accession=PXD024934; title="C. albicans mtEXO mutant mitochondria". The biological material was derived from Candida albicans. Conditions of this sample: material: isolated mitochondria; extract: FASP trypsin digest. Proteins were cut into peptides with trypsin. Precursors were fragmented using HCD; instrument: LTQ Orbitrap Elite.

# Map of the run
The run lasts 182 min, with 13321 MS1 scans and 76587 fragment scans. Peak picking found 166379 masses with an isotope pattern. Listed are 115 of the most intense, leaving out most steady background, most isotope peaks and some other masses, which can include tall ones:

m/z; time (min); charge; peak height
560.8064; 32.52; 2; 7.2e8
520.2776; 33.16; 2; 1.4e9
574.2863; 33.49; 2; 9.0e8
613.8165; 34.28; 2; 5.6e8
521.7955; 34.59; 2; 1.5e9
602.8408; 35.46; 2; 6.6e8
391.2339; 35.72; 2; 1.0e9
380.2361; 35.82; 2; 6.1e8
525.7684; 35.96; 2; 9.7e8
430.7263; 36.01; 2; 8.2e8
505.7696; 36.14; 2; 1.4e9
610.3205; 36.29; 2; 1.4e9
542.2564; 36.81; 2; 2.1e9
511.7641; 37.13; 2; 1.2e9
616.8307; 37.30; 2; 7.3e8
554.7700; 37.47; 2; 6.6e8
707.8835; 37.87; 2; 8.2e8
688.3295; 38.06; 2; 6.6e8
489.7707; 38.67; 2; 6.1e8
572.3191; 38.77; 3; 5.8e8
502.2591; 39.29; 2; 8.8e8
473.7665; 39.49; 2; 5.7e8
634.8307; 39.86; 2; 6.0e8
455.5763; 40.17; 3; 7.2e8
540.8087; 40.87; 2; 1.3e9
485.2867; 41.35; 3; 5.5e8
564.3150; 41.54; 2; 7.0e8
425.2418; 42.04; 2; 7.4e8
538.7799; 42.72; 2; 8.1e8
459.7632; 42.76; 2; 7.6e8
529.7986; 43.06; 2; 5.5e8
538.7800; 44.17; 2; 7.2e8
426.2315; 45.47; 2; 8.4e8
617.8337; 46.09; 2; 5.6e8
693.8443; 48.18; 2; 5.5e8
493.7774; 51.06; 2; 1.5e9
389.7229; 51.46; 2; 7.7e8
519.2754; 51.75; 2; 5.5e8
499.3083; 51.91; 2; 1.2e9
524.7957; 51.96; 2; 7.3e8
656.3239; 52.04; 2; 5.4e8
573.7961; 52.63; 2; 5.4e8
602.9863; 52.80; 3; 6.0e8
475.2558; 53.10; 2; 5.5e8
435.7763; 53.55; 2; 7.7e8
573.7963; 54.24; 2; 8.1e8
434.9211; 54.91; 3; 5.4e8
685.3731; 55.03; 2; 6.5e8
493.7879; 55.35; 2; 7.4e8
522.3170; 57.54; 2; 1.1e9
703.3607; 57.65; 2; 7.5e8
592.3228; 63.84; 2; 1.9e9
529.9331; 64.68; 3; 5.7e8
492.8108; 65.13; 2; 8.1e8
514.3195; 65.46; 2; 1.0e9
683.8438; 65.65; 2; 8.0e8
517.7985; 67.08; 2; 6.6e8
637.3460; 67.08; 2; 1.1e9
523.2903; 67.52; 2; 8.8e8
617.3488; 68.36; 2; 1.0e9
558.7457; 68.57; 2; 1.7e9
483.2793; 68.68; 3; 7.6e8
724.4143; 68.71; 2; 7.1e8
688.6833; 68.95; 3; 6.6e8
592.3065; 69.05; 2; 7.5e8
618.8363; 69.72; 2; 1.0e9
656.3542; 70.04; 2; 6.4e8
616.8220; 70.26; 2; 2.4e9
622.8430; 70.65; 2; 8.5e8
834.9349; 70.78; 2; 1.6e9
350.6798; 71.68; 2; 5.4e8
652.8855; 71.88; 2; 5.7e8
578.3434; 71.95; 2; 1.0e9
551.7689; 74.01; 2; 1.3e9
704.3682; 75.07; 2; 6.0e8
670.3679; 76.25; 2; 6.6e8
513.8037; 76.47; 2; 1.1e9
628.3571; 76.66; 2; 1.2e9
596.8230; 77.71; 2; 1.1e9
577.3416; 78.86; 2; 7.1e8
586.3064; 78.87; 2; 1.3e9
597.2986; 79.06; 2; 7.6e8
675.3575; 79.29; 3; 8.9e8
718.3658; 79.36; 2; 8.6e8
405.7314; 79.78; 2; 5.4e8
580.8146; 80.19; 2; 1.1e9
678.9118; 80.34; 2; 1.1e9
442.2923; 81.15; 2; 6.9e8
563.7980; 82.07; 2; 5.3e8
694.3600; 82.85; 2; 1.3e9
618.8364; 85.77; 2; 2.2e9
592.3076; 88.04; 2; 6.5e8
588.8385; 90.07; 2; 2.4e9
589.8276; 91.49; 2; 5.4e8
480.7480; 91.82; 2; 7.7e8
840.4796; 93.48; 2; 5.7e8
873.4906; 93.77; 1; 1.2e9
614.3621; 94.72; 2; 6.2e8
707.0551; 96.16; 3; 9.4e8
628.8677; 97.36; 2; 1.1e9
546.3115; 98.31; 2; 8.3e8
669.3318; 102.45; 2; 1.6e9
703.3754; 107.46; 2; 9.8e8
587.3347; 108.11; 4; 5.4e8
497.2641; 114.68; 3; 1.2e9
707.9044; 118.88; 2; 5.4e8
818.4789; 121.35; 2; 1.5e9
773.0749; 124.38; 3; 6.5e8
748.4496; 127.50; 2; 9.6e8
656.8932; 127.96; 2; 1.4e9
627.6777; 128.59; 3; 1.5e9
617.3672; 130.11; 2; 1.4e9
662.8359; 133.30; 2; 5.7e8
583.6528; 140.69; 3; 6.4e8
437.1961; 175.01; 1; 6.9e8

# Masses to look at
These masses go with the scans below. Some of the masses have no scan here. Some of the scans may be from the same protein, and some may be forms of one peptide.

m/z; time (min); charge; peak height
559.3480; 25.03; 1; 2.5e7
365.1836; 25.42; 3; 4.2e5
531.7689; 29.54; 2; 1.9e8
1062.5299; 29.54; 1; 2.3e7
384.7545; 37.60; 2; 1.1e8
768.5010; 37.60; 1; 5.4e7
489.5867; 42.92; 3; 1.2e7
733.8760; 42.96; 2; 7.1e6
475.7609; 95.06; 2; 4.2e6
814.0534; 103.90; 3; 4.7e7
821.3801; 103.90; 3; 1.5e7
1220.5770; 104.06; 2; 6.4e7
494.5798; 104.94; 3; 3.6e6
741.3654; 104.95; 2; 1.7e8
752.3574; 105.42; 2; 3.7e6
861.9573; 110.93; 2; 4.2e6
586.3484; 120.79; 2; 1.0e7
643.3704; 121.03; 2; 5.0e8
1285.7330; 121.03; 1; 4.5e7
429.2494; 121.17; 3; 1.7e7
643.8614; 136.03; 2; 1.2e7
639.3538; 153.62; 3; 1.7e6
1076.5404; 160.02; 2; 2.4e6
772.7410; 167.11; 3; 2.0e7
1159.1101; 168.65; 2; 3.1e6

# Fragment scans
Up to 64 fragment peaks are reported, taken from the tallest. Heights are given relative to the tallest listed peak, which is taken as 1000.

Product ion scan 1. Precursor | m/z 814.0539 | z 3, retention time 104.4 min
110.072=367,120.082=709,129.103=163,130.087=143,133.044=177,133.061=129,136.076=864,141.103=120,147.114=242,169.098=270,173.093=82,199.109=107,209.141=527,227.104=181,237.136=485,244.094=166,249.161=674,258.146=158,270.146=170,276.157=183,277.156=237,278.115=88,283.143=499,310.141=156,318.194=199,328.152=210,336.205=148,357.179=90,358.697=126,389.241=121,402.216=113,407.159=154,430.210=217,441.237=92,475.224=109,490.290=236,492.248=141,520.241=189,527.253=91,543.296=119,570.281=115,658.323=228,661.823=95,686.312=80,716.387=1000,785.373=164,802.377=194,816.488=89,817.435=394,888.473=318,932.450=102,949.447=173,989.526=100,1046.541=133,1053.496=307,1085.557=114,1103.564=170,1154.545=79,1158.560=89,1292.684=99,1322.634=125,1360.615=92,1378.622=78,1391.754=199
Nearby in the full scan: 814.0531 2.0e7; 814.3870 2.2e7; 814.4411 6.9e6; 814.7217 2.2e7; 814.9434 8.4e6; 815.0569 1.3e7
Best candidate: LYGGEPANFLDC[Carbamidomethyl]GGTATPETIEK
Match probability: 99%
From: Succinate--CoA ligase [ADP-forming] subunit beta, mitochondrial (LSC2, A0A1D8PTB5)
Fragment ions: 147.114 [y1] | 276.157 [y2] | 389.241 [y3] | 490.290 [y4] | 716.387 [y6] | 358.697 [y6^2] | 817.435 [y7] | 888.473 [y8] | 989.526 [y9] | 1046.541 [y10] | 1103.564 [y11] | 1378.622 [y13] | 277.156 [b2] | 520.241 [b5] | 802.377 [b8] | 949.447 [b9] | 129.103 [y1-H2O] | 130.087 [y1-NH3] | 258.146 [y2-H2O] | 237.136 [y4-NH3^2] | 1085.557 [y11-H2O] | 1360.615 [y13-H2O] | 249.161 [a2] | 492.248 [a5] | 141.103 [PA-CO internal] | 169.098 [PA internal] | 173.093 [TA internal] | 199.109 [TP internal] | 227.104 [EP internal] | 244.094 [GGE internal] | 270.146 [ATP internal] | 278.115 [YGG internal] | 283.143 [PAN internal] | 310.141 [TPE-H2O internal] | 328.152 [TPE internal] | 407.159 [YGGE internal] | 430.210 [PANF internal] | 441.237 [PETI internal] | 543.296 [PANFL internal] | 570.281 [PETIE internal] | 658.323 [PANFLD internal] | 120.082 [F immonium] | 133.044 [C(cam) immonium] | 136.076 [Y immonium]

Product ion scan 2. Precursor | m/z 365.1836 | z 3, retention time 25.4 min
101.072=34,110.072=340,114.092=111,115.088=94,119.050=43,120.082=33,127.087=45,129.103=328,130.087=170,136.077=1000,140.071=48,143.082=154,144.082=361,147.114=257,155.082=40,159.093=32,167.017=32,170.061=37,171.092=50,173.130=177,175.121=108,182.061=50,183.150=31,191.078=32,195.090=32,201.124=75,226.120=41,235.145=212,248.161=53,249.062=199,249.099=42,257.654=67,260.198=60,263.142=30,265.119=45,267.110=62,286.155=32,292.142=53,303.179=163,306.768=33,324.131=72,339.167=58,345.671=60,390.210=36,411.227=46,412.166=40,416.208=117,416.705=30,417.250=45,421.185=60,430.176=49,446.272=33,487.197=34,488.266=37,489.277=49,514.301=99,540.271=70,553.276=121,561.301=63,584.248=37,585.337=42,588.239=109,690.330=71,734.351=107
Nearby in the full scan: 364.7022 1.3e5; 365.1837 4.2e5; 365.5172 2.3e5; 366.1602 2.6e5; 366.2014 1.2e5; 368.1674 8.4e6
Best candidate: VYPGHEYTK
Match probability: 99%
From: hydroxyacylglutathione hydrolase (GLO2, A0A1D8PID4)
Fragment ions: 147.114 [y1] | 248.161 [y2] | 411.227 [y3] | 540.271 [y4] | 339.167 [y5^2] | 734.351 [y6] | 416.208 [y7^2] | 263.142 [b2] | 129.103 [y1-H2O] | 130.087 [y1-NH3] | 235.145 [a2] | 292.142 [PGH internal] | 324.131 [GHE internal] | 412.166 [HEY-H2O internal] | 421.185 [PGHE internal] | 430.176 [HEY internal] | 487.197 [GHEY internal] | 584.248 [PGHEY internal] | 110.072 [H immonium] | 136.077 [Y immonium]

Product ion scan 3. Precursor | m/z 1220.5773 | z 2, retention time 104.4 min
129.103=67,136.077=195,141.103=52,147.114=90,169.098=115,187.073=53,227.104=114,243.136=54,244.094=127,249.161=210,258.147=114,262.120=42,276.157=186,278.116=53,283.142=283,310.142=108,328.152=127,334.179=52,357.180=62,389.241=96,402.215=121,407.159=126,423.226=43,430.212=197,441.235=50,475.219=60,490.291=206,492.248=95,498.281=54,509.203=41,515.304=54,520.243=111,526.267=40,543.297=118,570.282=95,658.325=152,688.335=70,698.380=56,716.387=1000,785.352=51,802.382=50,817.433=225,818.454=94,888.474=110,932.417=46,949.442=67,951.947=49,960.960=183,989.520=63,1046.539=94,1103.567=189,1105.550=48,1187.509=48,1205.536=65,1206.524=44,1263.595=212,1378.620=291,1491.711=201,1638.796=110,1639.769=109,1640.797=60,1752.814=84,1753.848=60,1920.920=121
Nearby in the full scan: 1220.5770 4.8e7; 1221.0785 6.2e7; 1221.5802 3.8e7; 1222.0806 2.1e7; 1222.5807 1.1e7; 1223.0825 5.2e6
Same neutral mass as scan 1, at another charge and at about the same time. Recurring here: scan 1's y4, y6, y7, y8, y9, y10, y11 and y13.
Best candidate: LYGGEPANFLDC[Carbamidomethyl]GGTATPETIEK
Match probability: 99%
From: Succinate--CoA ligase [ADP-forming] subunit beta, mitochondrial (LSC2, A0A1D8PTB5)
Fragment ions: 147.114 [y1] | 276.157 [y2] | 389.241 [y3] | 490.291 [y4] | 716.387 [y6] | 817.433 [y7] | 888.474 [y8] | 989.520 [y9] | 1046.539 [y10] | 1103.567 [y11] | 1263.595 [y12] | 1378.620 [y13] | 1491.711 [y14] | 1752.814 [y16] | 1920.920 [y18] | 960.960 [y18^2] | 334.179 [b3] | 520.243 [b5] | 688.335 [b7] | 802.382 [b8] | 949.442 [b9] | 129.103 [y1-H2O] | 258.147 [y2-H2O] | 698.380 [y6-H2O] | 951.947 [y18-H2O^2] | 785.352 [b8-NH3] | 932.417 [b9-NH3] | 249.161 [a2] | 492.248 [a5] | 141.103 [PA-CO internal] | 169.098 [PA internal] | 187.073 [GE internal] | 227.104 [EP internal] | 243.136 [IE internal] | 244.094 [GGE internal] | 262.120 [NF internal] | 278.116 [YGG internal] | 283.142 [PAN internal] | 310.142 [TPE-H2O internal] | 328.152 [TPE internal] | 407.159 [YGGE internal] | 430.212 [PANF internal] | 441.235 [PETI internal] | 543.297 [PANFL internal] | 570.282 [PETIE internal] | 658.325 [PANFLD internal] | 136.077 [Y immonium]

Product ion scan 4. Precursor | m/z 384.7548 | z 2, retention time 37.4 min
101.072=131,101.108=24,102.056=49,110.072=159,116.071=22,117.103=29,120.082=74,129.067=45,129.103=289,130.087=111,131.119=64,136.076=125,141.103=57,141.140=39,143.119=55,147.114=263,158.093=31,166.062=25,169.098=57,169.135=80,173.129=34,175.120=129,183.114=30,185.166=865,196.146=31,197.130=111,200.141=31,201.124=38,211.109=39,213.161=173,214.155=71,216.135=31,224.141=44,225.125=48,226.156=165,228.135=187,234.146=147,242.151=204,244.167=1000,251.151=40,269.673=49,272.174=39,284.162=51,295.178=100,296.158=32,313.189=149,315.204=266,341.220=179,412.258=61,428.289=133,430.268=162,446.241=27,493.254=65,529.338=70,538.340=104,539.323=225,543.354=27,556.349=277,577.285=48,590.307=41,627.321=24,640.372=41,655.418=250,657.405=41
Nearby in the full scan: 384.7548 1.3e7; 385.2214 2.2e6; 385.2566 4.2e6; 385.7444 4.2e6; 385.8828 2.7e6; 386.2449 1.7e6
Best candidate: IVQLAPK
Match probability: 99%
From: Succinate--CoA ligase [ADP-forming] subunit beta, mitochondrial (LSC2, A0A1D8PTB5)
Fragment ions: 147.114 [y1] | 244.167 [y2] | 315.204 [y3] | 428.289 [y4] | 556.349 [y5] | 655.418 [y6] | 213.161 [b2] | 341.220 [b3] | 129.103 [y1-H2O] | 130.087 [y1-NH3] | 226.156 [y2-H2O] | 539.323 [y5-NH3] | 185.166 [a2] | 141.103 [AP-CO internal] | 169.098 [AP internal] | 200.141 [VQ-CO internal] | 214.155 [QL-CO internal] | 228.135 [VQ internal] | 242.151 [QL internal] | 313.189 [QLA internal] | 412.258 [VQLA internal] | 101.072 [Q immonium] | 101.108 [K immonium]

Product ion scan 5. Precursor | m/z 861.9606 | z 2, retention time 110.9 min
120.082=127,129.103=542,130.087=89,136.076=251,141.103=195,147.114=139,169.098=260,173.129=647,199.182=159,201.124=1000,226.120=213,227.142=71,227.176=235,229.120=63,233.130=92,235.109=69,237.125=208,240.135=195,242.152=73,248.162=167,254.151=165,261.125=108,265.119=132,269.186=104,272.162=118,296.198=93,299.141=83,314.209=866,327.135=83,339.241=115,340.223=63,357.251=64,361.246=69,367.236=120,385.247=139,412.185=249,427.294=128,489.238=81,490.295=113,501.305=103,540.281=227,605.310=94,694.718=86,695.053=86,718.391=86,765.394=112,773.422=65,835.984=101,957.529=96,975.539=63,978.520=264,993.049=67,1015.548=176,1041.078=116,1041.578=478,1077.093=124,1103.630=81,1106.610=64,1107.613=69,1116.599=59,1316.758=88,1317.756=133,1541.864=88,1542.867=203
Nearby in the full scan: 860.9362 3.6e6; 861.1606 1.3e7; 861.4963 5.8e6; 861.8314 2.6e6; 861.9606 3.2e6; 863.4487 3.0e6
Best candidate: TYLDLTPSIIENNTK as its M+1 isotope
Match probability: 75%
From: Probable endonuclease LCL3 (LCL3, Q5AKW3), if the peptide is right
Fragment ions: 147.114 [y1] | 248.162 [y2] | 1015.548 [y9] | 1116.599 [y10] | 265.119 [b2] | 129.103 [y1-H2O] | 130.087 [y1-NH3] | 237.125 [a2] | 136.076 [Y immonium]

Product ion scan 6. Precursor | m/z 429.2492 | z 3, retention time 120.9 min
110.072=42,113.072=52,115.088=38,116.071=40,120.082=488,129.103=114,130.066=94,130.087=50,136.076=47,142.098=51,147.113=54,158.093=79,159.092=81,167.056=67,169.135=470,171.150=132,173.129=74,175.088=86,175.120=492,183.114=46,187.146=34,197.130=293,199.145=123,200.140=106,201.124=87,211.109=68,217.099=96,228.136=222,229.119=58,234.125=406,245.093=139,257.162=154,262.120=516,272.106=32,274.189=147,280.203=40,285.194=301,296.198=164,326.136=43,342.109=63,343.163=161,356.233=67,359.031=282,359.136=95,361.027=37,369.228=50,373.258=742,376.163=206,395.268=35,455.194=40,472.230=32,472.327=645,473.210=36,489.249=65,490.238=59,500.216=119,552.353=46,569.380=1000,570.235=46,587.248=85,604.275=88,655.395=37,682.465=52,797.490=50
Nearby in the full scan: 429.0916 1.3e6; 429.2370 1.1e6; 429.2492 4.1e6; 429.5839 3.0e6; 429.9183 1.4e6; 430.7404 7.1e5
Best candidate: NFNLDIPVVVR
Match probability: 99%
From: Succinate--CoA ligase [ADP-forming] subunit beta, mitochondrial (LSC2, A0A1D8PTB5)
Fragment ions: 175.120 [y1] | 274.189 [y2] | 373.258 [y3] | 472.327 [y4] | 569.380 [y5] | 285.194 [y5^2] | 682.465 [y6] | 797.490 [y7] | 262.120 [b2] | 376.163 [b3] | 489.249 [b4] | 604.275 [b5] | 158.093 [y1-NH3] | 257.162 [y2-NH3] | 356.233 [y3-NH3] | 552.353 [y5-NH3] | 245.093 [b2-NH3] | 359.136 [b3-NH3] | 587.248 [b5-NH3] | 234.125 [a2] | 169.135 [PV-CO internal] | 171.150 [VV-CO internal] | 197.130 [PV internal] | 199.145 [VV internal] | 200.140 [NL-CO internal] | 201.124 [LD-CO internal] | 228.136 [NL internal] | 229.119 [LD internal] | 296.198 [PVV internal] | 343.163 [NLD internal] | 395.268 [PVVV internal] | 120.082 [F immonium]

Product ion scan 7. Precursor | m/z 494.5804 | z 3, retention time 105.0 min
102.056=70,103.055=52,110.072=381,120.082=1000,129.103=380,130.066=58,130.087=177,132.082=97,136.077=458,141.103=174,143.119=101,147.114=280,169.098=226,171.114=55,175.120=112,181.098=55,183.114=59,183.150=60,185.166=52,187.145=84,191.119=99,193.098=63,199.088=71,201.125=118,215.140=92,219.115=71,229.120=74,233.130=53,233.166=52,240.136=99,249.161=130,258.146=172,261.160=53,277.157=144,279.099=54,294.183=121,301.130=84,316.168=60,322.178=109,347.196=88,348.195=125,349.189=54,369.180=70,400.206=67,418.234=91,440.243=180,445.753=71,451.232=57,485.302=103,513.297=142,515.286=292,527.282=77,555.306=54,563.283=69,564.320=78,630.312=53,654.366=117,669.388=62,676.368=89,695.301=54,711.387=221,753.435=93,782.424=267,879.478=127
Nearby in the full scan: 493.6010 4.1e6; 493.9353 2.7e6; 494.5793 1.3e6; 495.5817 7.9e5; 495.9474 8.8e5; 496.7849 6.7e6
Best candidate: LYAFEDLDPAAEK
Match probability: 99%
From: Succinate--CoA ligase [ADP-forming] subunit beta, mitochondrial (LSC2, A0A1D8PTB5)
Fragment ions: 147.114 [y1] | 347.196 [y3] | 418.234 [y4] | 515.286 [y5] | 258.146 [y5^2] | 630.312 [y6] | 277.157 [b2] | 348.195 [b3] | 129.103 [y1-H2O] | 130.087 [y1-NH3] | 249.161 [a2] | 240.136 [PAA internal] | 369.180 [PAAE internal] | 102.056 [E immonium] | 120.082 [F immonium] | 136.077 [Y immonium]

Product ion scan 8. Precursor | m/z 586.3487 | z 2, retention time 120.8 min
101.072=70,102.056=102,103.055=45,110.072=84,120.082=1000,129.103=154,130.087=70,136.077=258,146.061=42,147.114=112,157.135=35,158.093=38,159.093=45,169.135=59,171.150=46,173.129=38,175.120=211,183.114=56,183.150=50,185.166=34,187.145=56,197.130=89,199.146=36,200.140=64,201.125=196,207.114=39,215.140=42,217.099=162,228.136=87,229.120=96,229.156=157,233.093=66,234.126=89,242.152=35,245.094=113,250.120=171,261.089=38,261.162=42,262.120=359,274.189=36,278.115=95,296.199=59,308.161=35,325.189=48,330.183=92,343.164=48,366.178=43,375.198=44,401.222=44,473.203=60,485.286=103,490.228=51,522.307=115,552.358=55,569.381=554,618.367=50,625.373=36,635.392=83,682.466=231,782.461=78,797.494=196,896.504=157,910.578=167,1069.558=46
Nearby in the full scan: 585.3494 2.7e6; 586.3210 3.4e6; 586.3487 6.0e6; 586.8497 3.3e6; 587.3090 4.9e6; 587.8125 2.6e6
Against scan 6, the neutral mass is about 114.04 Da lighter. Recurring here: that scan's y1, y2, y5, y6 and y7. Moved by the same mass: that scan's b3 to 262.120 (b2 here), b5 to 490.228 (b4 here).
Best candidate: FNLDIPVVVR
Match probability: 99%
From: Succinate--CoA ligase [ADP-forming] subunit beta, mitochondrial (LSC2, A0A1D8PTB5)
Fragment ions: 175.120 [y1] | 274.189 [y2] | 569.381 [y5] | 682.466 [y6] | 797.494 [y7] | 910.578 [y8] | 262.120 [b2] | 490.228 [b4] | 158.093 [y1-NH3] | 552.358 [y5-NH3] | 245.094 [b2-NH3] | 473.203 [b4-NH3] | 234.126 [a2] | 169.135 [PV-CO internal] | 171.150 [VV-CO internal] | 197.130 [PV internal] | 199.146 [VV internal] | 200.140 [NL-CO internal] | 201.125 [LD-CO internal] | 228.136 [NL internal] | 229.120 [LD internal] | 296.199 [PVV internal] | 343.164 [NLD internal] | 120.082 [F immonium]

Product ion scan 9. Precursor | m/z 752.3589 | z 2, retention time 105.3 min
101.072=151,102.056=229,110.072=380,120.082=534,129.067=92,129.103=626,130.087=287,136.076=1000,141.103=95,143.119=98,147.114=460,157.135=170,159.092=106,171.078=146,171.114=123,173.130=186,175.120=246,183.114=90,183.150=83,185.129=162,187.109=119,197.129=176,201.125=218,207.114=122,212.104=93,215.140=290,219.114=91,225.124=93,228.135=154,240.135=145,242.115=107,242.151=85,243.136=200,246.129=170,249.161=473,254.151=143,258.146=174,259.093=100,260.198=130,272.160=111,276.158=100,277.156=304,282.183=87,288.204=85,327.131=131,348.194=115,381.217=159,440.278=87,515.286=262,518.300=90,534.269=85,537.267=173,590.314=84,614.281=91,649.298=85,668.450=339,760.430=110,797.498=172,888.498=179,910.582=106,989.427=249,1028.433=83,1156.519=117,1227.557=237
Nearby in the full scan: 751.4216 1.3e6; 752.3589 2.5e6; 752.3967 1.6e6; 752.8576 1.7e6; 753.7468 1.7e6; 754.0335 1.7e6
Best candidate: LYAFEDLDPAAEK plus a sodium ion in place of a proton (+21.982 Da), site not determined
Match probability: 40%
From: Succinate--CoA ligase [ADP-forming] subunit beta, mitochondrial (LSC2, A0A1D8PTB5), if the peptide is right
Fragment ions: 147.114 [y1] | 276.158 [y2] | 515.286 [y5] | 1156.519 [y10] | 1227.557 [y11] | 614.281 [y11^2] | 277.156 [b2] | 348.194 [b3] | 989.427 [b8] | 129.103 [y1-H2O] | 130.087 [y1-NH3] | 258.146 [y2-H2O] | 249.161 [a2] | 240.135 [PAA internal] | 102.056 [E immonium] | 120.082 [F immonium] | 136.076 [Y immonium]

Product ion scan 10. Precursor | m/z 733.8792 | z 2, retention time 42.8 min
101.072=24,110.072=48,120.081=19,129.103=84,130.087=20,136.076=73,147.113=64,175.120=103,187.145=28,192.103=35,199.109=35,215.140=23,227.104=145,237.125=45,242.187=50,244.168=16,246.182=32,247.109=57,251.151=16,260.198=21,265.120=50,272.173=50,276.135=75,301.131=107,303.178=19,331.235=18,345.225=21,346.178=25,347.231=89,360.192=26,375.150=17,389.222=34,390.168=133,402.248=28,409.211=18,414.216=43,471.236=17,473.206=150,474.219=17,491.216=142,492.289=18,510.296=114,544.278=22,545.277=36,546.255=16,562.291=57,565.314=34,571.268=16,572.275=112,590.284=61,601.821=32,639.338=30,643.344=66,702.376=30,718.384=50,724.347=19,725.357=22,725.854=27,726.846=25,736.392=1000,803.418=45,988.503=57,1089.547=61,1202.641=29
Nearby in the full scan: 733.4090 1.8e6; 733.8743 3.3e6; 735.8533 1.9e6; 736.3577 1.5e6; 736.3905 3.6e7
Best candidate: YTLTGQTHYVQR
Match probability: 99%
From: CDP-diacylglycerol--serine O-phosphatidyltransferase (CHO1, A0A1D8PF32)
Fragment ions: 175.120 [y1] | 303.178 [y2] | 402.248 [y3] | 565.314 [y4] | 702.376 [y5] | 803.418 [y6] | 988.503 [y8] | 1089.547 [y9] | 545.277 [y9^2] | 1202.641 [y10] | 601.821 [y10^2] | 265.120 [b2] | 643.344 [y11-H2O^2] | 247.109 [b2-H2O] | 360.192 [b3-H2O] | 237.125 [a2] | 725.357 [precursor-NH3^2] | 101.072 [Q immonium] | 110.072 [H immonium] | 136.076 [Y immonium] | 725.854 [precursor-NH3^2 M+1]

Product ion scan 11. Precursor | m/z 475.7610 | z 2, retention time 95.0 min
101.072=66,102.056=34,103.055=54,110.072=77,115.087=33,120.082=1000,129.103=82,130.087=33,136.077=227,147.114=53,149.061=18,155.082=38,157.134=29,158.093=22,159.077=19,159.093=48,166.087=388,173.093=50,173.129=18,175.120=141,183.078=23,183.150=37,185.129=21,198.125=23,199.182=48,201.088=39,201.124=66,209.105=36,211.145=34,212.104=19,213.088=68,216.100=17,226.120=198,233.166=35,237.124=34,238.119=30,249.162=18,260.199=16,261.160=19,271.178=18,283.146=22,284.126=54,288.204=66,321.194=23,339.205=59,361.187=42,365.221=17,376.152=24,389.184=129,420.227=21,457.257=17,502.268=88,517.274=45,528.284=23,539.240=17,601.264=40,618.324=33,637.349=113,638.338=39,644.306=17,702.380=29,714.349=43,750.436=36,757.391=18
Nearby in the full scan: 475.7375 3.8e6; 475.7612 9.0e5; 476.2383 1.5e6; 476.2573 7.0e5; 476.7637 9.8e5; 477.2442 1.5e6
Best candidate: EALYWLR
Match probability: 85%
From: Probable endonuclease LCL3 (LCL3, Q5AKW3)
Fragment ions: 175.120 [y1] | 288.204 [y2] | 637.349 [y4] | 750.436 [y5] | 201.088 [b2] | 158.093 [y1-NH3] | 271.178 [y2-NH3] | 457.257 [y3-NH3] | 183.078 [b2-H2O] | 102.056 [a1] | 173.093 [a2] | 136.077 [Y immonium] | 159.093 [W immonium]

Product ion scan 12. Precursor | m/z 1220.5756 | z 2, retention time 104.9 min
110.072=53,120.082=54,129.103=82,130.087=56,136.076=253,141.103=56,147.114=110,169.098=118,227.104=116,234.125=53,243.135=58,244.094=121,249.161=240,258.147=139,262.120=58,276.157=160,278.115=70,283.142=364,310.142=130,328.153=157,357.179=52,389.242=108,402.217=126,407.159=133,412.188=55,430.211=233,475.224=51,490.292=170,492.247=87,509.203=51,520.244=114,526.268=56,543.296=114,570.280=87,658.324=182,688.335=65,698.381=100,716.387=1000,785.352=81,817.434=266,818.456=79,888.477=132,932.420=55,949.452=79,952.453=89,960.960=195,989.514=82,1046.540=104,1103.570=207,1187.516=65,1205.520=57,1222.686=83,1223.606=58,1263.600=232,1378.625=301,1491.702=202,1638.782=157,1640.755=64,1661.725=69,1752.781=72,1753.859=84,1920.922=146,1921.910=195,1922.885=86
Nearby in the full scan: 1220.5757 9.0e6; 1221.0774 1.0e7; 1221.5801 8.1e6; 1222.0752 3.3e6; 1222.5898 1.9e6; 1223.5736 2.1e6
Same neutral mass as scan 1, in a different charge state. Recurring here: scan 1's y4, y6, y7, y8, y9, y10, y11 and y13.
Best candidate: LYGGEPANFLDC[Carbamidomethyl]GGTATPETIEK
Match probability: 99%
From: Succinate--CoA ligase [ADP-forming] subunit beta, mitochondrial (LSC2, A0A1D8PTB5)
Fragment ions: 147.114 [y1] | 276.157 [y2] | 389.242 [y3] | 490.292 [y4] | 716.387 [y6] | 817.434 [y7] | 888.477 [y8] | 989.514 [y9] | 1046.540 [y10] | 1103.570 [y11] | 1263.600 [y12] | 1378.625 [y13] | 1491.702 [y14] | 1638.782 [y15] | 1920.922 [y18] | 960.960 [y18^2] | 520.244 [b5] | 688.335 [b7] | 949.452 [b9] | 129.103 [y1-H2O] | 130.087 [y1-NH3] | 258.147 [y2-H2O] | 698.381 [y6-H2O] | 952.453 [y18-NH3^2] | 785.352 [b8-NH3] | 932.420 [b9-NH3] | 249.161 [a2] | 492.247 [a5] | 141.103 [PA-CO internal] | 169.098 [PA internal] | 227.104 [EP internal] | 234.125 [NF-CO internal] | 243.135 [IE internal] | 244.094 [GGE internal] | 262.120 [NF internal] | 278.115 [YGG internal] | 283.142 [PAN internal] | 310.142 [TPE-H2O internal] | 328.153 [TPE internal] | 407.159 [YGGE internal] | 412.188 [EPAN internal] | 430.211 [PANF internal] | 543.296 [PANFL internal] | 570.280 [PETIE internal] | 658.324 [PANFLD internal] | 120.082 [F immonium] | 136.076 [Y immonium] | 1921.910 [y18 M+1]

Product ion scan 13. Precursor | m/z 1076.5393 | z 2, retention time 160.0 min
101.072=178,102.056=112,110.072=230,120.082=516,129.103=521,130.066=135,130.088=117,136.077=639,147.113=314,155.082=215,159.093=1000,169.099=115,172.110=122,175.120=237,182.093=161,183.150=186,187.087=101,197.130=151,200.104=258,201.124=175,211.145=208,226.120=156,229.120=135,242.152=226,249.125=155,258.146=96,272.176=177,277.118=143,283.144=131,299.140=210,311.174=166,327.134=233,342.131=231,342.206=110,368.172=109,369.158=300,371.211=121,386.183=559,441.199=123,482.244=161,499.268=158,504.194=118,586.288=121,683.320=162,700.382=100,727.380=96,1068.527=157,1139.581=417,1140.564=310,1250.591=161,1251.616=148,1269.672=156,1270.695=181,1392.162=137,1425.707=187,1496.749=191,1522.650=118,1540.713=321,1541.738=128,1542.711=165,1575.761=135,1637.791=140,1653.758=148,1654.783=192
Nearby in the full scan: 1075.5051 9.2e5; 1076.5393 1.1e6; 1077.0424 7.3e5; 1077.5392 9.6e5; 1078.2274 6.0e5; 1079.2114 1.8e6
Best candidate: QAWLIDSAQPDEVLEYFK
Match probability: 90%
From: hydroxyacylglutathione hydrolase (GLO2, A0A1D8PID4)
Fragment ions: 147.113 [y1] | 586.288 [y4] | 1139.581 [y9] | 1425.707 [y12] | 1540.713 [y13] | 200.104 [b2] | 386.183 [b3] | 499.268 [b4] | 727.380 [b6] | 129.103 [y1-H2O] | 130.088 [y1-NH3] | 1250.591 [y10-NH3] | 182.093 [b2-H2O] | 368.172 [b3-H2O] | 369.158 [b3-NH3] | 482.244 [b4-NH3] | 101.072 [a1] | 172.110 [a2] | 201.124 [ID-CO internal] | 226.120 [QP internal] | 229.120 [ID internal] | 342.131 [PDE internal] | 342.206 [LID internal] | 371.211 [AWL internal] | 441.199 [PDEV internal] | 102.056 [E immonium] | 120.082 [F immonium] | 136.077 [Y immonium] | 159.093 [W immonium]

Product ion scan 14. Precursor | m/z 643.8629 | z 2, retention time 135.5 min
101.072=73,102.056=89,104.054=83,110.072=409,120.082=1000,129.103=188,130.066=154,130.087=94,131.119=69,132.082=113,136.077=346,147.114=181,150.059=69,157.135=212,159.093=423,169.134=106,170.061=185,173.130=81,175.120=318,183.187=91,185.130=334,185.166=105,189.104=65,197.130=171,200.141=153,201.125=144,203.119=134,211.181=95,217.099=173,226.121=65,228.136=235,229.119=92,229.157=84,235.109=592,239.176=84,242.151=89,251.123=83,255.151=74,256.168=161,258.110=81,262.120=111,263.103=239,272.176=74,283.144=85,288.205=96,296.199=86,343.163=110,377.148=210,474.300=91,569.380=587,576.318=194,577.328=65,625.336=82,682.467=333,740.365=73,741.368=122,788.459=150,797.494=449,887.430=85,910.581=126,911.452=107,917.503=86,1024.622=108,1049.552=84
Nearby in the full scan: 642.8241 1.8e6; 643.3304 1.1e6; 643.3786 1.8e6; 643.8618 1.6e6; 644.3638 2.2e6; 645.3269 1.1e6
Relative to scan 6, the neutral mass is about 0.99 Da heavier. The peaks in common include that scan's y1, y5, y6 and y7. Shifted by that mass: scan 6's b2 to 263.103, b3 to 377.148.
Best candidate: N[Deamidated]FNLDIPVVVR
Match probability: 98%
From: Succinate--CoA ligase [ADP-forming] subunit beta, mitochondrial (LSC2, A0A1D8PTB5)
Fragment ions: 175.120 [y1] | 569.380 [y5] | 682.467 [y6] | 797.494 [y7] | 910.581 [y8] | 1024.622 [y9] | 263.103 [b2] | 377.148 [b3] | 235.109 [a2] | 296.199 [PVV internal] | 343.163 [NLD internal] | 120.082 [F immonium]

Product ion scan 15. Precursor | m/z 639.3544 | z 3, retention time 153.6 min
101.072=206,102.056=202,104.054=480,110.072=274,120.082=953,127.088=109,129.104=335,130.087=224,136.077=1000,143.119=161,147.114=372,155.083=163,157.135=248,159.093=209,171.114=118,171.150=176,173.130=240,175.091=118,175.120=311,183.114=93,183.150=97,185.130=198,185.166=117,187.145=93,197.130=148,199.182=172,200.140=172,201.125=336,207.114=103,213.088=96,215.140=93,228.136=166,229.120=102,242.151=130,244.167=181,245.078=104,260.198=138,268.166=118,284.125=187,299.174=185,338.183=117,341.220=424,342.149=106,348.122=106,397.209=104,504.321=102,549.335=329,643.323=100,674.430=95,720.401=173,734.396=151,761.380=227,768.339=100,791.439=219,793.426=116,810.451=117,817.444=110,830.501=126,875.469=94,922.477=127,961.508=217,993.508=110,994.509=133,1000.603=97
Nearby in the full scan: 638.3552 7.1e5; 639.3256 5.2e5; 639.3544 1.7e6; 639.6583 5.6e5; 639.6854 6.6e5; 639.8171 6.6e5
Best candidate: IANIVNGAGLAMATMDIIK
Match probability: 99%
From: Succinate--CoA ligase [ADP-forming] subunit beta, mitochondrial (LSC2, A0A1D8PTB5)
Fragment ions: 147.114 [y1] | 260.198 [y2] | 187.145 [y3^2] | 720.401 [y6] | 791.439 [y7] | 922.477 [y8] | 993.508 [y9] | 185.130 [b2] | 299.174 [b3] | 810.451 [b9] | 129.104 [y1-H2O] | 130.087 [y1-NH3] | 793.426 [b9-NH3] | 157.135 [a2] | 242.151 [AGL internal] | 348.122 [TMD internal] | 104.054 [M immonium] | 994.509 [y9 M+1]

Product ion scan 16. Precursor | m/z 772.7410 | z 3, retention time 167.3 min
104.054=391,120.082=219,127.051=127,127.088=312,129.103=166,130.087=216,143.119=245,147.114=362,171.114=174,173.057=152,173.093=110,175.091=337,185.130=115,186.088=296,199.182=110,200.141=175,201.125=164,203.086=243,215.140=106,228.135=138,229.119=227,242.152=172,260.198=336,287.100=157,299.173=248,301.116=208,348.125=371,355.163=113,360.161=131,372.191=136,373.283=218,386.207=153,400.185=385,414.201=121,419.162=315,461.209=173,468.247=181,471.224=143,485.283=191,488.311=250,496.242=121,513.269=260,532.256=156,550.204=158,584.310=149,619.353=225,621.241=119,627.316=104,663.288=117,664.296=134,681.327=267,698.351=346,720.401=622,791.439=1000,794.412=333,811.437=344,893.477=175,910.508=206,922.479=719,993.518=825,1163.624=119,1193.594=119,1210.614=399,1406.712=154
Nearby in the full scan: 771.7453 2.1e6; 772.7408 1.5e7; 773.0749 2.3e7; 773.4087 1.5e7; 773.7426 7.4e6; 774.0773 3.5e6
Compared with scan 15, the neutral mass is about 400.16 Da heavier. The peaks in common include scan 15's y1, y2, y6, y7, y8 and y9. Shifted by that mass: that scan's b9 to 1210.614 (b13 here).
Best candidate: LDGNIANIVN[Deamidated]GAGLAMATMDIIK
Match probability: 90%
From: Succinate--CoA ligase [ADP-forming] subunit beta, mitochondrial (LSC2, A0A1D8PTB5)
Fragment ions: 147.114 [y1] | 260.198 [y2] | 373.283 [y3] | 488.311 [y4] | 619.353 [y5] | 720.401 [y6] | 791.439 [y7] | 922.479 [y8] | 993.518 [y9] | 1163.624 [y11] | 1406.712 [y14] | 229.119 [b2] | 400.185 [b4] | 513.269 [b5] | 584.310 [b6] | 698.351 [b7] | 811.437 [b8] | 910.508 [b9] | 1210.614 [b13] | 129.103 [y1-H2O] | 130.087 [y1-NH3] | 496.242 [b5-NH3] | 681.327 [b7-NH3] | 794.412 [b8-NH3] | 893.477 [b9-NH3] | 1193.594 [b13-NH3] | 201.125 [a2] | 372.191 [a4] | 143.119 [GL-CO internal] | 171.114 [GL internal] | 173.057 [DG internal] | 173.093 [AT internal] | 175.091 [AM-CO internal] | 185.130 [IA internal] | 186.088 [AN internal] | 200.141 [NI-CO internal] | 203.086 [AM internal] | 228.135 [NI internal] | 242.152 [AGL internal] | 287.100 [DGN internal] | 299.173 [NIA internal] | 301.116 [N[Deamidated]GAG internal] | 348.125 [TMD internal] | 360.161 [MDI internal] | 419.162 [ATMD internal] | 461.209 [TMDI internal] | 104.054 [M immonium]

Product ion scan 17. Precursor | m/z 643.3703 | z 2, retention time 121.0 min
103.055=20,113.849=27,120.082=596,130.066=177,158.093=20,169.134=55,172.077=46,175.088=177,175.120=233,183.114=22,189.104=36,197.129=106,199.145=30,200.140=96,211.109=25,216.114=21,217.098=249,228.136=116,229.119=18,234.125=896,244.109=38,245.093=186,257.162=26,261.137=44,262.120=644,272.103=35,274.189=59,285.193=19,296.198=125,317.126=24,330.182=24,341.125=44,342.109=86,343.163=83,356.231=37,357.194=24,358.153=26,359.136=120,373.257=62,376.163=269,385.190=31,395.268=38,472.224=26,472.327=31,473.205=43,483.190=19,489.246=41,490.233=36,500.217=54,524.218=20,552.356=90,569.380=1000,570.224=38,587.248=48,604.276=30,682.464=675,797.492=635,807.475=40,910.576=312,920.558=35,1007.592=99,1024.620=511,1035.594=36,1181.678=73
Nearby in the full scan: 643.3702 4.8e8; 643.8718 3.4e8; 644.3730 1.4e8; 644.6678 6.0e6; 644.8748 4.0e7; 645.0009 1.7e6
Same neutral mass as scan 6, in a different charge state and at about the same time. Shared peaks include scan 6's y1, y2, y3, y4, y5, y5^2, y6 and y7.
Best candidate: NFNLDIPVVVR
Match probability: 99%
From: Succinate--CoA ligase [ADP-forming] subunit beta, mitochondrial (LSC2, A0A1D8PTB5)
Fragment ions: 175.120 [y1] | 274.189 [y2] | 373.257 [y3] | 472.327 [y4] | 569.380 [y5] | 285.193 [y5^2] | 682.464 [y6] | 797.492 [y7] | 910.576 [y8] | 1024.620 [y9] | 262.120 [b2] | 376.163 [b3] | 489.246 [b4] | 604.276 [b5] | 158.093 [y1-NH3] | 257.162 [y2-NH3] | 356.231 [y3-NH3] | 552.356 [y5-NH3] | 1007.592 [y9-NH3] | 244.109 [b2-H2O] | 245.093 [b2-NH3] | 358.153 [b3-H2O] | 359.136 [b3-NH3] | 472.224 [b4-NH3] | 587.248 [b5-NH3] | 234.125 [a2] | 169.134 [PV-CO internal] | 197.129 [PV internal] | 199.145 [VV internal] | 200.140 [NL-CO internal] | 228.136 [NL internal] | 229.119 [LD internal] | 296.198 [PVV internal] | 343.163 [NLD internal] | 395.268 [PVVV internal] | 490.233 [FNLD internal] | 120.082 [F immonium]

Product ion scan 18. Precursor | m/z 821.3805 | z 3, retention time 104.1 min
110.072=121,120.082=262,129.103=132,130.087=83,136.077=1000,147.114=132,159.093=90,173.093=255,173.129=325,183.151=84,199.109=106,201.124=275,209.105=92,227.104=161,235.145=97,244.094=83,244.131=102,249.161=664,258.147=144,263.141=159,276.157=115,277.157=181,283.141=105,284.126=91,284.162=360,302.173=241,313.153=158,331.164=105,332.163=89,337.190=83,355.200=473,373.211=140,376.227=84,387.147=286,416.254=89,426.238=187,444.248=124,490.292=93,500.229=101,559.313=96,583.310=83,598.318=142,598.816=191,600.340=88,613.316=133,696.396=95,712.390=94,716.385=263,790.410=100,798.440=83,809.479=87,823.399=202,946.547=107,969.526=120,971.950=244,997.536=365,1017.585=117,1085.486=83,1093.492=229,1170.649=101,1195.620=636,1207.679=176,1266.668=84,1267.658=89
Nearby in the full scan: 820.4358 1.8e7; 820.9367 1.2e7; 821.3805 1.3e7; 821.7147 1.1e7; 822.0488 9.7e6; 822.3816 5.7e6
Best candidate: LYGGEPANFLDC[Carbamidomethyl]GGTATPETIEK with a sodium ion in place of a proton (+21.982 Da) (unlocalised)
Match probability: 40%
From: Succinate--CoA ligase [ADP-forming] subunit beta, mitochondrial (LSC2, A0A1D8PTB5), if the peptide is right
Fragment ions: 147.114 [y1] | 276.157 [y2] | 490.292 [y4] | 716.385 [y6] | 971.950 [y18^2] | 1093.492 [y21^2] | 277.157 [b2] | 129.103 [y1-H2O] | 130.087 [y1-NH3] | 258.147 [y2-H2O] | 249.161 [a2] | 244.094 [GGE internal] | 283.141 [PAN internal] | 284.126 [GEP internal] | 331.164 [GTAT internal] | 120.082 [F immonium] | 136.077 [Y immonium]

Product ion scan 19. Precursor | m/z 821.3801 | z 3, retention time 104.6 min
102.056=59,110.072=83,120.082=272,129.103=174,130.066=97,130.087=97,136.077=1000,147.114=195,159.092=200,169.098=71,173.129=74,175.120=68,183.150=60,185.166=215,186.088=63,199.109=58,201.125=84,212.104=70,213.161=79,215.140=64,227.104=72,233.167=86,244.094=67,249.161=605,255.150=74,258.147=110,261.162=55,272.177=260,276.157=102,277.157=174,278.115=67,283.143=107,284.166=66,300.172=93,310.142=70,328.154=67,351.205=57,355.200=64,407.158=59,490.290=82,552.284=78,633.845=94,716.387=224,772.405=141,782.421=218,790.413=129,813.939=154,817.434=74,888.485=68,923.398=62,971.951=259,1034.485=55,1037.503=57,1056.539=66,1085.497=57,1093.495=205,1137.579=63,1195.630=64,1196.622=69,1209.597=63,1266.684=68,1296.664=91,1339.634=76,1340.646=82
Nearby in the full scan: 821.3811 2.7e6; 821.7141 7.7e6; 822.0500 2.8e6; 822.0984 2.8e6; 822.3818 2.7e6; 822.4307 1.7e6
Best candidate: LYGGEPANFLDC[Carbamidomethyl]GGTATPETIEK with a sodium ion in place of a proton (+21.982 Da); the site is not settled
Match probability: 40%
From: Succinate--CoA ligase [ADP-forming] subunit beta, mitochondrial (LSC2, A0A1D8PTB5), if the peptide is right
Fragment ions: 147.114 [y1] | 276.157 [y2] | 490.290 [y4] | 716.387 [y6] | 817.434 [y7] | 552.284 [y11^2] | 971.951 [y18^2] | 1093.495 [y21^2] | 277.157 [b2] | 129.103 [y1-H2O] | 130.087 [y1-NH3] | 258.147 [y2-H2O] | 249.161 [a2] | 169.098 [PA internal] | 186.088 [AN internal] | 199.109 [TP internal] | 215.140 [TI internal] | 227.104 [EP internal] | 233.167 [FL-CO internal] | 244.094 [GGE internal] | 261.162 [FL internal] | 278.115 [YGG internal] | 283.143 [PAN internal] | 310.142 [TPE-H2O internal] | 328.154 [TPE internal] | 407.158 [YGGE internal] | 102.056 [E immonium] | 120.082 [F immonium] | 136.077 [Y immonium]

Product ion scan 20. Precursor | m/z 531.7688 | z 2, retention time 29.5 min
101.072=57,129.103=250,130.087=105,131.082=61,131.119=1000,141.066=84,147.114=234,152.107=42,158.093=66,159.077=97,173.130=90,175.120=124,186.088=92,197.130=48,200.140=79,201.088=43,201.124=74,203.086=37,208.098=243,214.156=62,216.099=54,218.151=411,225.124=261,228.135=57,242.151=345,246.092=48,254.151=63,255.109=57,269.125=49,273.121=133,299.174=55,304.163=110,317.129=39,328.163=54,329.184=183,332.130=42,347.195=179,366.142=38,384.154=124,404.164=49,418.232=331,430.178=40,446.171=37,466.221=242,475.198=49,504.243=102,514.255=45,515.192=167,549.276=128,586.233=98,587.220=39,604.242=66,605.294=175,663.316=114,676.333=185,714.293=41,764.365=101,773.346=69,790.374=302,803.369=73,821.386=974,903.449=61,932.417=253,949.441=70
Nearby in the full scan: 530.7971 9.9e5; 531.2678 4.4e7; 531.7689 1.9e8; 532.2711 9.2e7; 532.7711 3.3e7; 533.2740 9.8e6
Best candidate: LQGTNMAEAK
Match probability: 99%
From: Succinate--CoA ligase [ADP-forming] subunit beta, mitochondrial (LSC2, A0A1D8PTB5)
Fragment ions: 147.114 [y1] | 218.151 [y2] | 347.195 [y3] | 418.232 [y4] | 549.276 [y5] | 663.316 [y6] | 764.365 [y7] | 821.386 [y8] | 949.441 [y9] | 242.151 [b2] | 299.174 [b3] | 129.103 [y1-H2O] | 130.087 [y1-NH3] | 200.140 [y2-H2O] | 201.124 [y2-NH3] | 329.184 [y3-H2O] | 803.369 [y8-H2O] | 932.417 [y9-NH3] | 466.221 [y9-H2O^2] | 225.124 [b2-NH3] | 214.156 [a2] | 158.093 [QG-CO internal] | 186.088 [QG internal] | 201.088 [AE internal] | 203.086 [MA internal] | 216.099 [TN internal] | 246.092 [NM internal] | 255.109 [GTN-H2O internal] | 273.121 [GTN internal] | 317.129 [NMA internal] | 332.130 [MAE internal] | 404.164 [GTNM internal] | 446.171 [NMAE internal] | 101.072 [Q immonium]
Looks chimeric with: ASLNATAEER [z=2] - 159.077 [b2] | 175.120 [y1] | 304.163 [y2] | 504.243 [y4] | 605.294 [y5] | 676.333 [y6] | 790.374 [y7]

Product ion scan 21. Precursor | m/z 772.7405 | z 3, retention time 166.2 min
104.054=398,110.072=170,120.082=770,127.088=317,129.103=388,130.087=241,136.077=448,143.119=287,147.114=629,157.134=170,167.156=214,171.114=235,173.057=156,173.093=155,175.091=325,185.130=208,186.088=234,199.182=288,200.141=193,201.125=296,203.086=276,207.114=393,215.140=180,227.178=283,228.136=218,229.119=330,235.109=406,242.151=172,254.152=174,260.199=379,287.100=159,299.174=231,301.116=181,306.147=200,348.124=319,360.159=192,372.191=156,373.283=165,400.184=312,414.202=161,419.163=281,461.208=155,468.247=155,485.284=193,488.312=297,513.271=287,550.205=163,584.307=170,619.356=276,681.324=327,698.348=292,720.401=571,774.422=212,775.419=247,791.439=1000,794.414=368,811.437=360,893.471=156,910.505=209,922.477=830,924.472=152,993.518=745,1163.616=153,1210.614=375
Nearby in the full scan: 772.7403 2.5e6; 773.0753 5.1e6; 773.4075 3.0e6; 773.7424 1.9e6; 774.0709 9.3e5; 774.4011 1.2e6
Same precursor as scan 16. Recurring here: scan 16's y3, y4, y5, y6, y7, y8, y9 and y11.
Best candidate: LDGNIANIVN[Deamidated]GAGLAMATMDIIK
Match probability: 90%
From: Succinate--CoA ligase [ADP-forming] subunit beta, mitochondrial (LSC2, A0A1D8PTB5)
Fragment ions: 147.114 [y1] | 260.199 [y2] | 373.283 [y3] | 488.312 [y4] | 619.356 [y5] | 720.401 [y6] | 791.439 [y7] | 922.477 [y8] | 993.518 [y9] | 1163.616 [y11] | 229.119 [b2] | 400.184 [b4] | 513.271 [b5] | 584.307 [b6] | 698.348 [b7] | 811.437 [b8] | 910.505 [b9] | 1210.614 [b13] | 129.103 [y1-H2O] | 130.087 [y1-NH3] | 681.324 [b7-NH3] | 794.414 [b8-NH3] | 893.471 [b9-NH3] | 201.125 [a2] | 372.191 [a4] | 143.119 [GL-CO internal] | 157.134 [IA-CO internal] | 171.114 [GL internal] | 173.057 [DG internal] | 173.093 [AT internal] | 175.091 [AM-CO internal] | 185.130 [IA internal] | 186.088 [AN internal] | 199.182 [II-CO internal] | 200.141 [NI-CO internal] | 203.086 [AM internal] | 227.178 [II internal] | 228.136 [NI internal] | 242.151 [AGL internal] | 287.100 [DGN internal] | 299.174 [NIA internal] | 301.116 [N[Deamidated]GAG internal] | 348.124 [TMD internal] | 360.159 [MDI internal] | 419.163 [ATMD internal] | 461.208 [TMDI internal] | 104.054 [M immonium]

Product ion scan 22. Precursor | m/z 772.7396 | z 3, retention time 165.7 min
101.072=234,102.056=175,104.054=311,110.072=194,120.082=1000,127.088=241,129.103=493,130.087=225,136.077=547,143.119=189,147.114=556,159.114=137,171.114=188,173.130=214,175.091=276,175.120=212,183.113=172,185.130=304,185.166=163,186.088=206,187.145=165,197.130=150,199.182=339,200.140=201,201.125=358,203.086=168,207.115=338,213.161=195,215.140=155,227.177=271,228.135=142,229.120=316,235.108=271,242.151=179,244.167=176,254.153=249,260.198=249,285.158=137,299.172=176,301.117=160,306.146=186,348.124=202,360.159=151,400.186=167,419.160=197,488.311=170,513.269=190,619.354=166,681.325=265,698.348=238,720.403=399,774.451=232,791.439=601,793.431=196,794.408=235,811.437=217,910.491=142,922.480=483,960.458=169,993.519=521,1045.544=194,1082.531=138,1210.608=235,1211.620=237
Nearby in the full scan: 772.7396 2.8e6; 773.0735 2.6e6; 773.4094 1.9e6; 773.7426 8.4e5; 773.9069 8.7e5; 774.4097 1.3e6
Same precursor as scan 21. Recurring here: scan 21's y1, y2, y4, y5, y6, y7, y8 and y9.
Best candidate: LDGNIANIVN[Deamidated]GAGLAMATMDIIK
Match probability: 90%
From: Succinate--CoA ligase [ADP-forming] subunit beta, mitochondrial (LSC2, A0A1D8PTB5)
Fragment ions: 147.114 [y1] | 260.198 [y2] | 187.145 [y3^2] | 488.311 [y4] | 619.354 [y5] | 720.403 [y6] | 791.439 [y7] | 922.480 [y8] | 993.519 [y9] | 229.120 [b2] | 400.186 [b4] | 513.269 [b5] | 698.348 [b7] | 811.437 [b8] | 1210.608 [b13] | 129.103 [y1-H2O] | 130.087 [y1-NH3] | 681.325 [b7-NH3] | 793.431 [b8-H2O] | 794.408 [b8-NH3] | 201.125 [a2] | 186.088 [GAG internal] | 242.151 [AGL internal] | 285.158 [GNI internal] | 299.172 [NIA internal] | 301.117 [N[Deamidated]GAG internal] | 348.124 [TMD internal] | 360.159 [MDI internal] | 419.160 [ATMD internal] | 104.054 [M immonium] | 1211.620 [b13 M+1]

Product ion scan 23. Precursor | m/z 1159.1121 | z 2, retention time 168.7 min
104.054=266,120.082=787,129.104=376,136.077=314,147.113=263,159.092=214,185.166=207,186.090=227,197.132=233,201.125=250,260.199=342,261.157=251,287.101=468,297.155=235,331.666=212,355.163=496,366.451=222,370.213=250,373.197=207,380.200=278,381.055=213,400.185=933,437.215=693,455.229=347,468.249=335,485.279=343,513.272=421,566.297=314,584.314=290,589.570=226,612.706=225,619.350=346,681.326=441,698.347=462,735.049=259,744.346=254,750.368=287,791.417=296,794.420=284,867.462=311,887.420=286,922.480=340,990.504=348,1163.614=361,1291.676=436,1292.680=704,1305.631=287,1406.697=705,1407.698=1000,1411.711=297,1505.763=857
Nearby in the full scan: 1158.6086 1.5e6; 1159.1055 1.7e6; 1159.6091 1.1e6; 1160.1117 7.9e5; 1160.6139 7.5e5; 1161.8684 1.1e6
Best candidate: LDGNIANIVN[Deamidated]GAGLAMATMDIIK as its M+1 isotope
Match probability: 90%
From: Succinate--CoA ligase [ADP-forming] subunit beta, mitochondrial (LSC2, A0A1D8PTB5)
Fragment ions: 147.113 [y1] | 260.199 [y2] | 619.350 [y5] | 791.417 [y7] | 922.480 [y8] | 1163.614 [y11] | 1291.676 [y13] | 1406.697 [y14] | 1505.763 [y15] | 400.185 [b4] | 513.272 [b5] | 584.314 [b6] | 698.347 [b7] | 129.104 [y1-H2O] | 566.297 [b6-H2O] | 681.326 [b7-NH3] | 794.420 [b8-NH3] | 201.125 [a2] | 186.090 [AN internal] | 287.101 [DGN internal] | 104.054 [M immonium] | 1292.680 [y13 M+1] | 1407.698 [y14 M+1]

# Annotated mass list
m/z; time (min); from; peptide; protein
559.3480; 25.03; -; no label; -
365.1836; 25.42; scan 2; VYPGHEYTK; GLO2
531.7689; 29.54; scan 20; LQGTNMAEAK; LSC2
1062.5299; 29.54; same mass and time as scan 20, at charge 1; LQGTNMAEAK; LSC2
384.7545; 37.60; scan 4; IVQLAPK; LSC2
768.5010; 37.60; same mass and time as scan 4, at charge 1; IVQLAPK; LSC2
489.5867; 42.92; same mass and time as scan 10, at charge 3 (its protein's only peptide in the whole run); YTLTGQTHYVQR; CHO1 (rests on one peptide)
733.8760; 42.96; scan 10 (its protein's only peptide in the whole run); YTLTGQTHYVQR; CHO1 (rests on one peptide)
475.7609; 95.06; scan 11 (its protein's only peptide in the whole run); EALYWLR; LCL3 (rests on one peptide)
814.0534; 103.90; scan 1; LYGGEPANFLDC[Carbamidomethyl]GGTATPETIEK; LSC2
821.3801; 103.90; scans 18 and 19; LYGGEPANFLDC[Carbamidomethyl]GGTATPETIEK and a sodium ion in place of a proton (+21.982 Da), position not fixed by the fragments (only a guess); LSC2, if the peptide is right
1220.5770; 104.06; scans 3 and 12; LYGGEPANFLDC[Carbamidomethyl]GGTATPETIEK; LSC2
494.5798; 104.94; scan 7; LYAFEDLDPAAEK; LSC2
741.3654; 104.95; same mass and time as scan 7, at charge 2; LYAFEDLDPAAEK; LSC2
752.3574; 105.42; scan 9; LYAFEDLDPAAEK with a sodium ion in place of a proton (+21.982 Da) (unlocalised) (only a guess); LSC2, if the peptide is right
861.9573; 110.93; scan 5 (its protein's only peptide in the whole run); TYLDLTPSIIENNTK as its M+1 isotope (uncertain); LCL3, if the peptide is right (rests on one peptide)
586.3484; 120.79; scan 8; FNLDIPVVVR; LSC2
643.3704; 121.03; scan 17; NFNLDIPVVVR; LSC2
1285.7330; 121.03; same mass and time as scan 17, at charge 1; NFNLDIPVVVR; LSC2
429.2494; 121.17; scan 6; NFNLDIPVVVR; LSC2
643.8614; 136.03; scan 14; N[Deamidated]FNLDIPVVVR; LSC2
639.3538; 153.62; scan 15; IANIVNGAGLAMATMDIIK; LSC2
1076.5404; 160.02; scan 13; QAWLIDSAQPDEVLEYFK; GLO2
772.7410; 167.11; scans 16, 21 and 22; LDGNIANIVN[Deamidated]GAGLAMATMDIIK; LSC2
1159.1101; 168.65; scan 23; LDGNIANIVN[Deamidated]GAGLAMATMDIIK as its M+1 isotope; LSC2

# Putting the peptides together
- Scans 1, 3, 4, 6, 7, 8, 12, 14, 15, 16, 17, 20, 21, 22 and 23: 8 peptides of Succinate--CoA ligase [ADP-forming] subunit beta, mitochondrial (LSC2, A0A1D8PTB5). These scans cover residues 281-326, 364-384 and 394-413 of its 415 residues. Scans 9, 18 and 19 may belong here too.
- Scans 2 and 13: 2 peptides of hydroxyacylglutathione hydrolase (GLO2, A0A1D8PID4). These scans cover residues 40-57 and 186-194 of its 268 residues.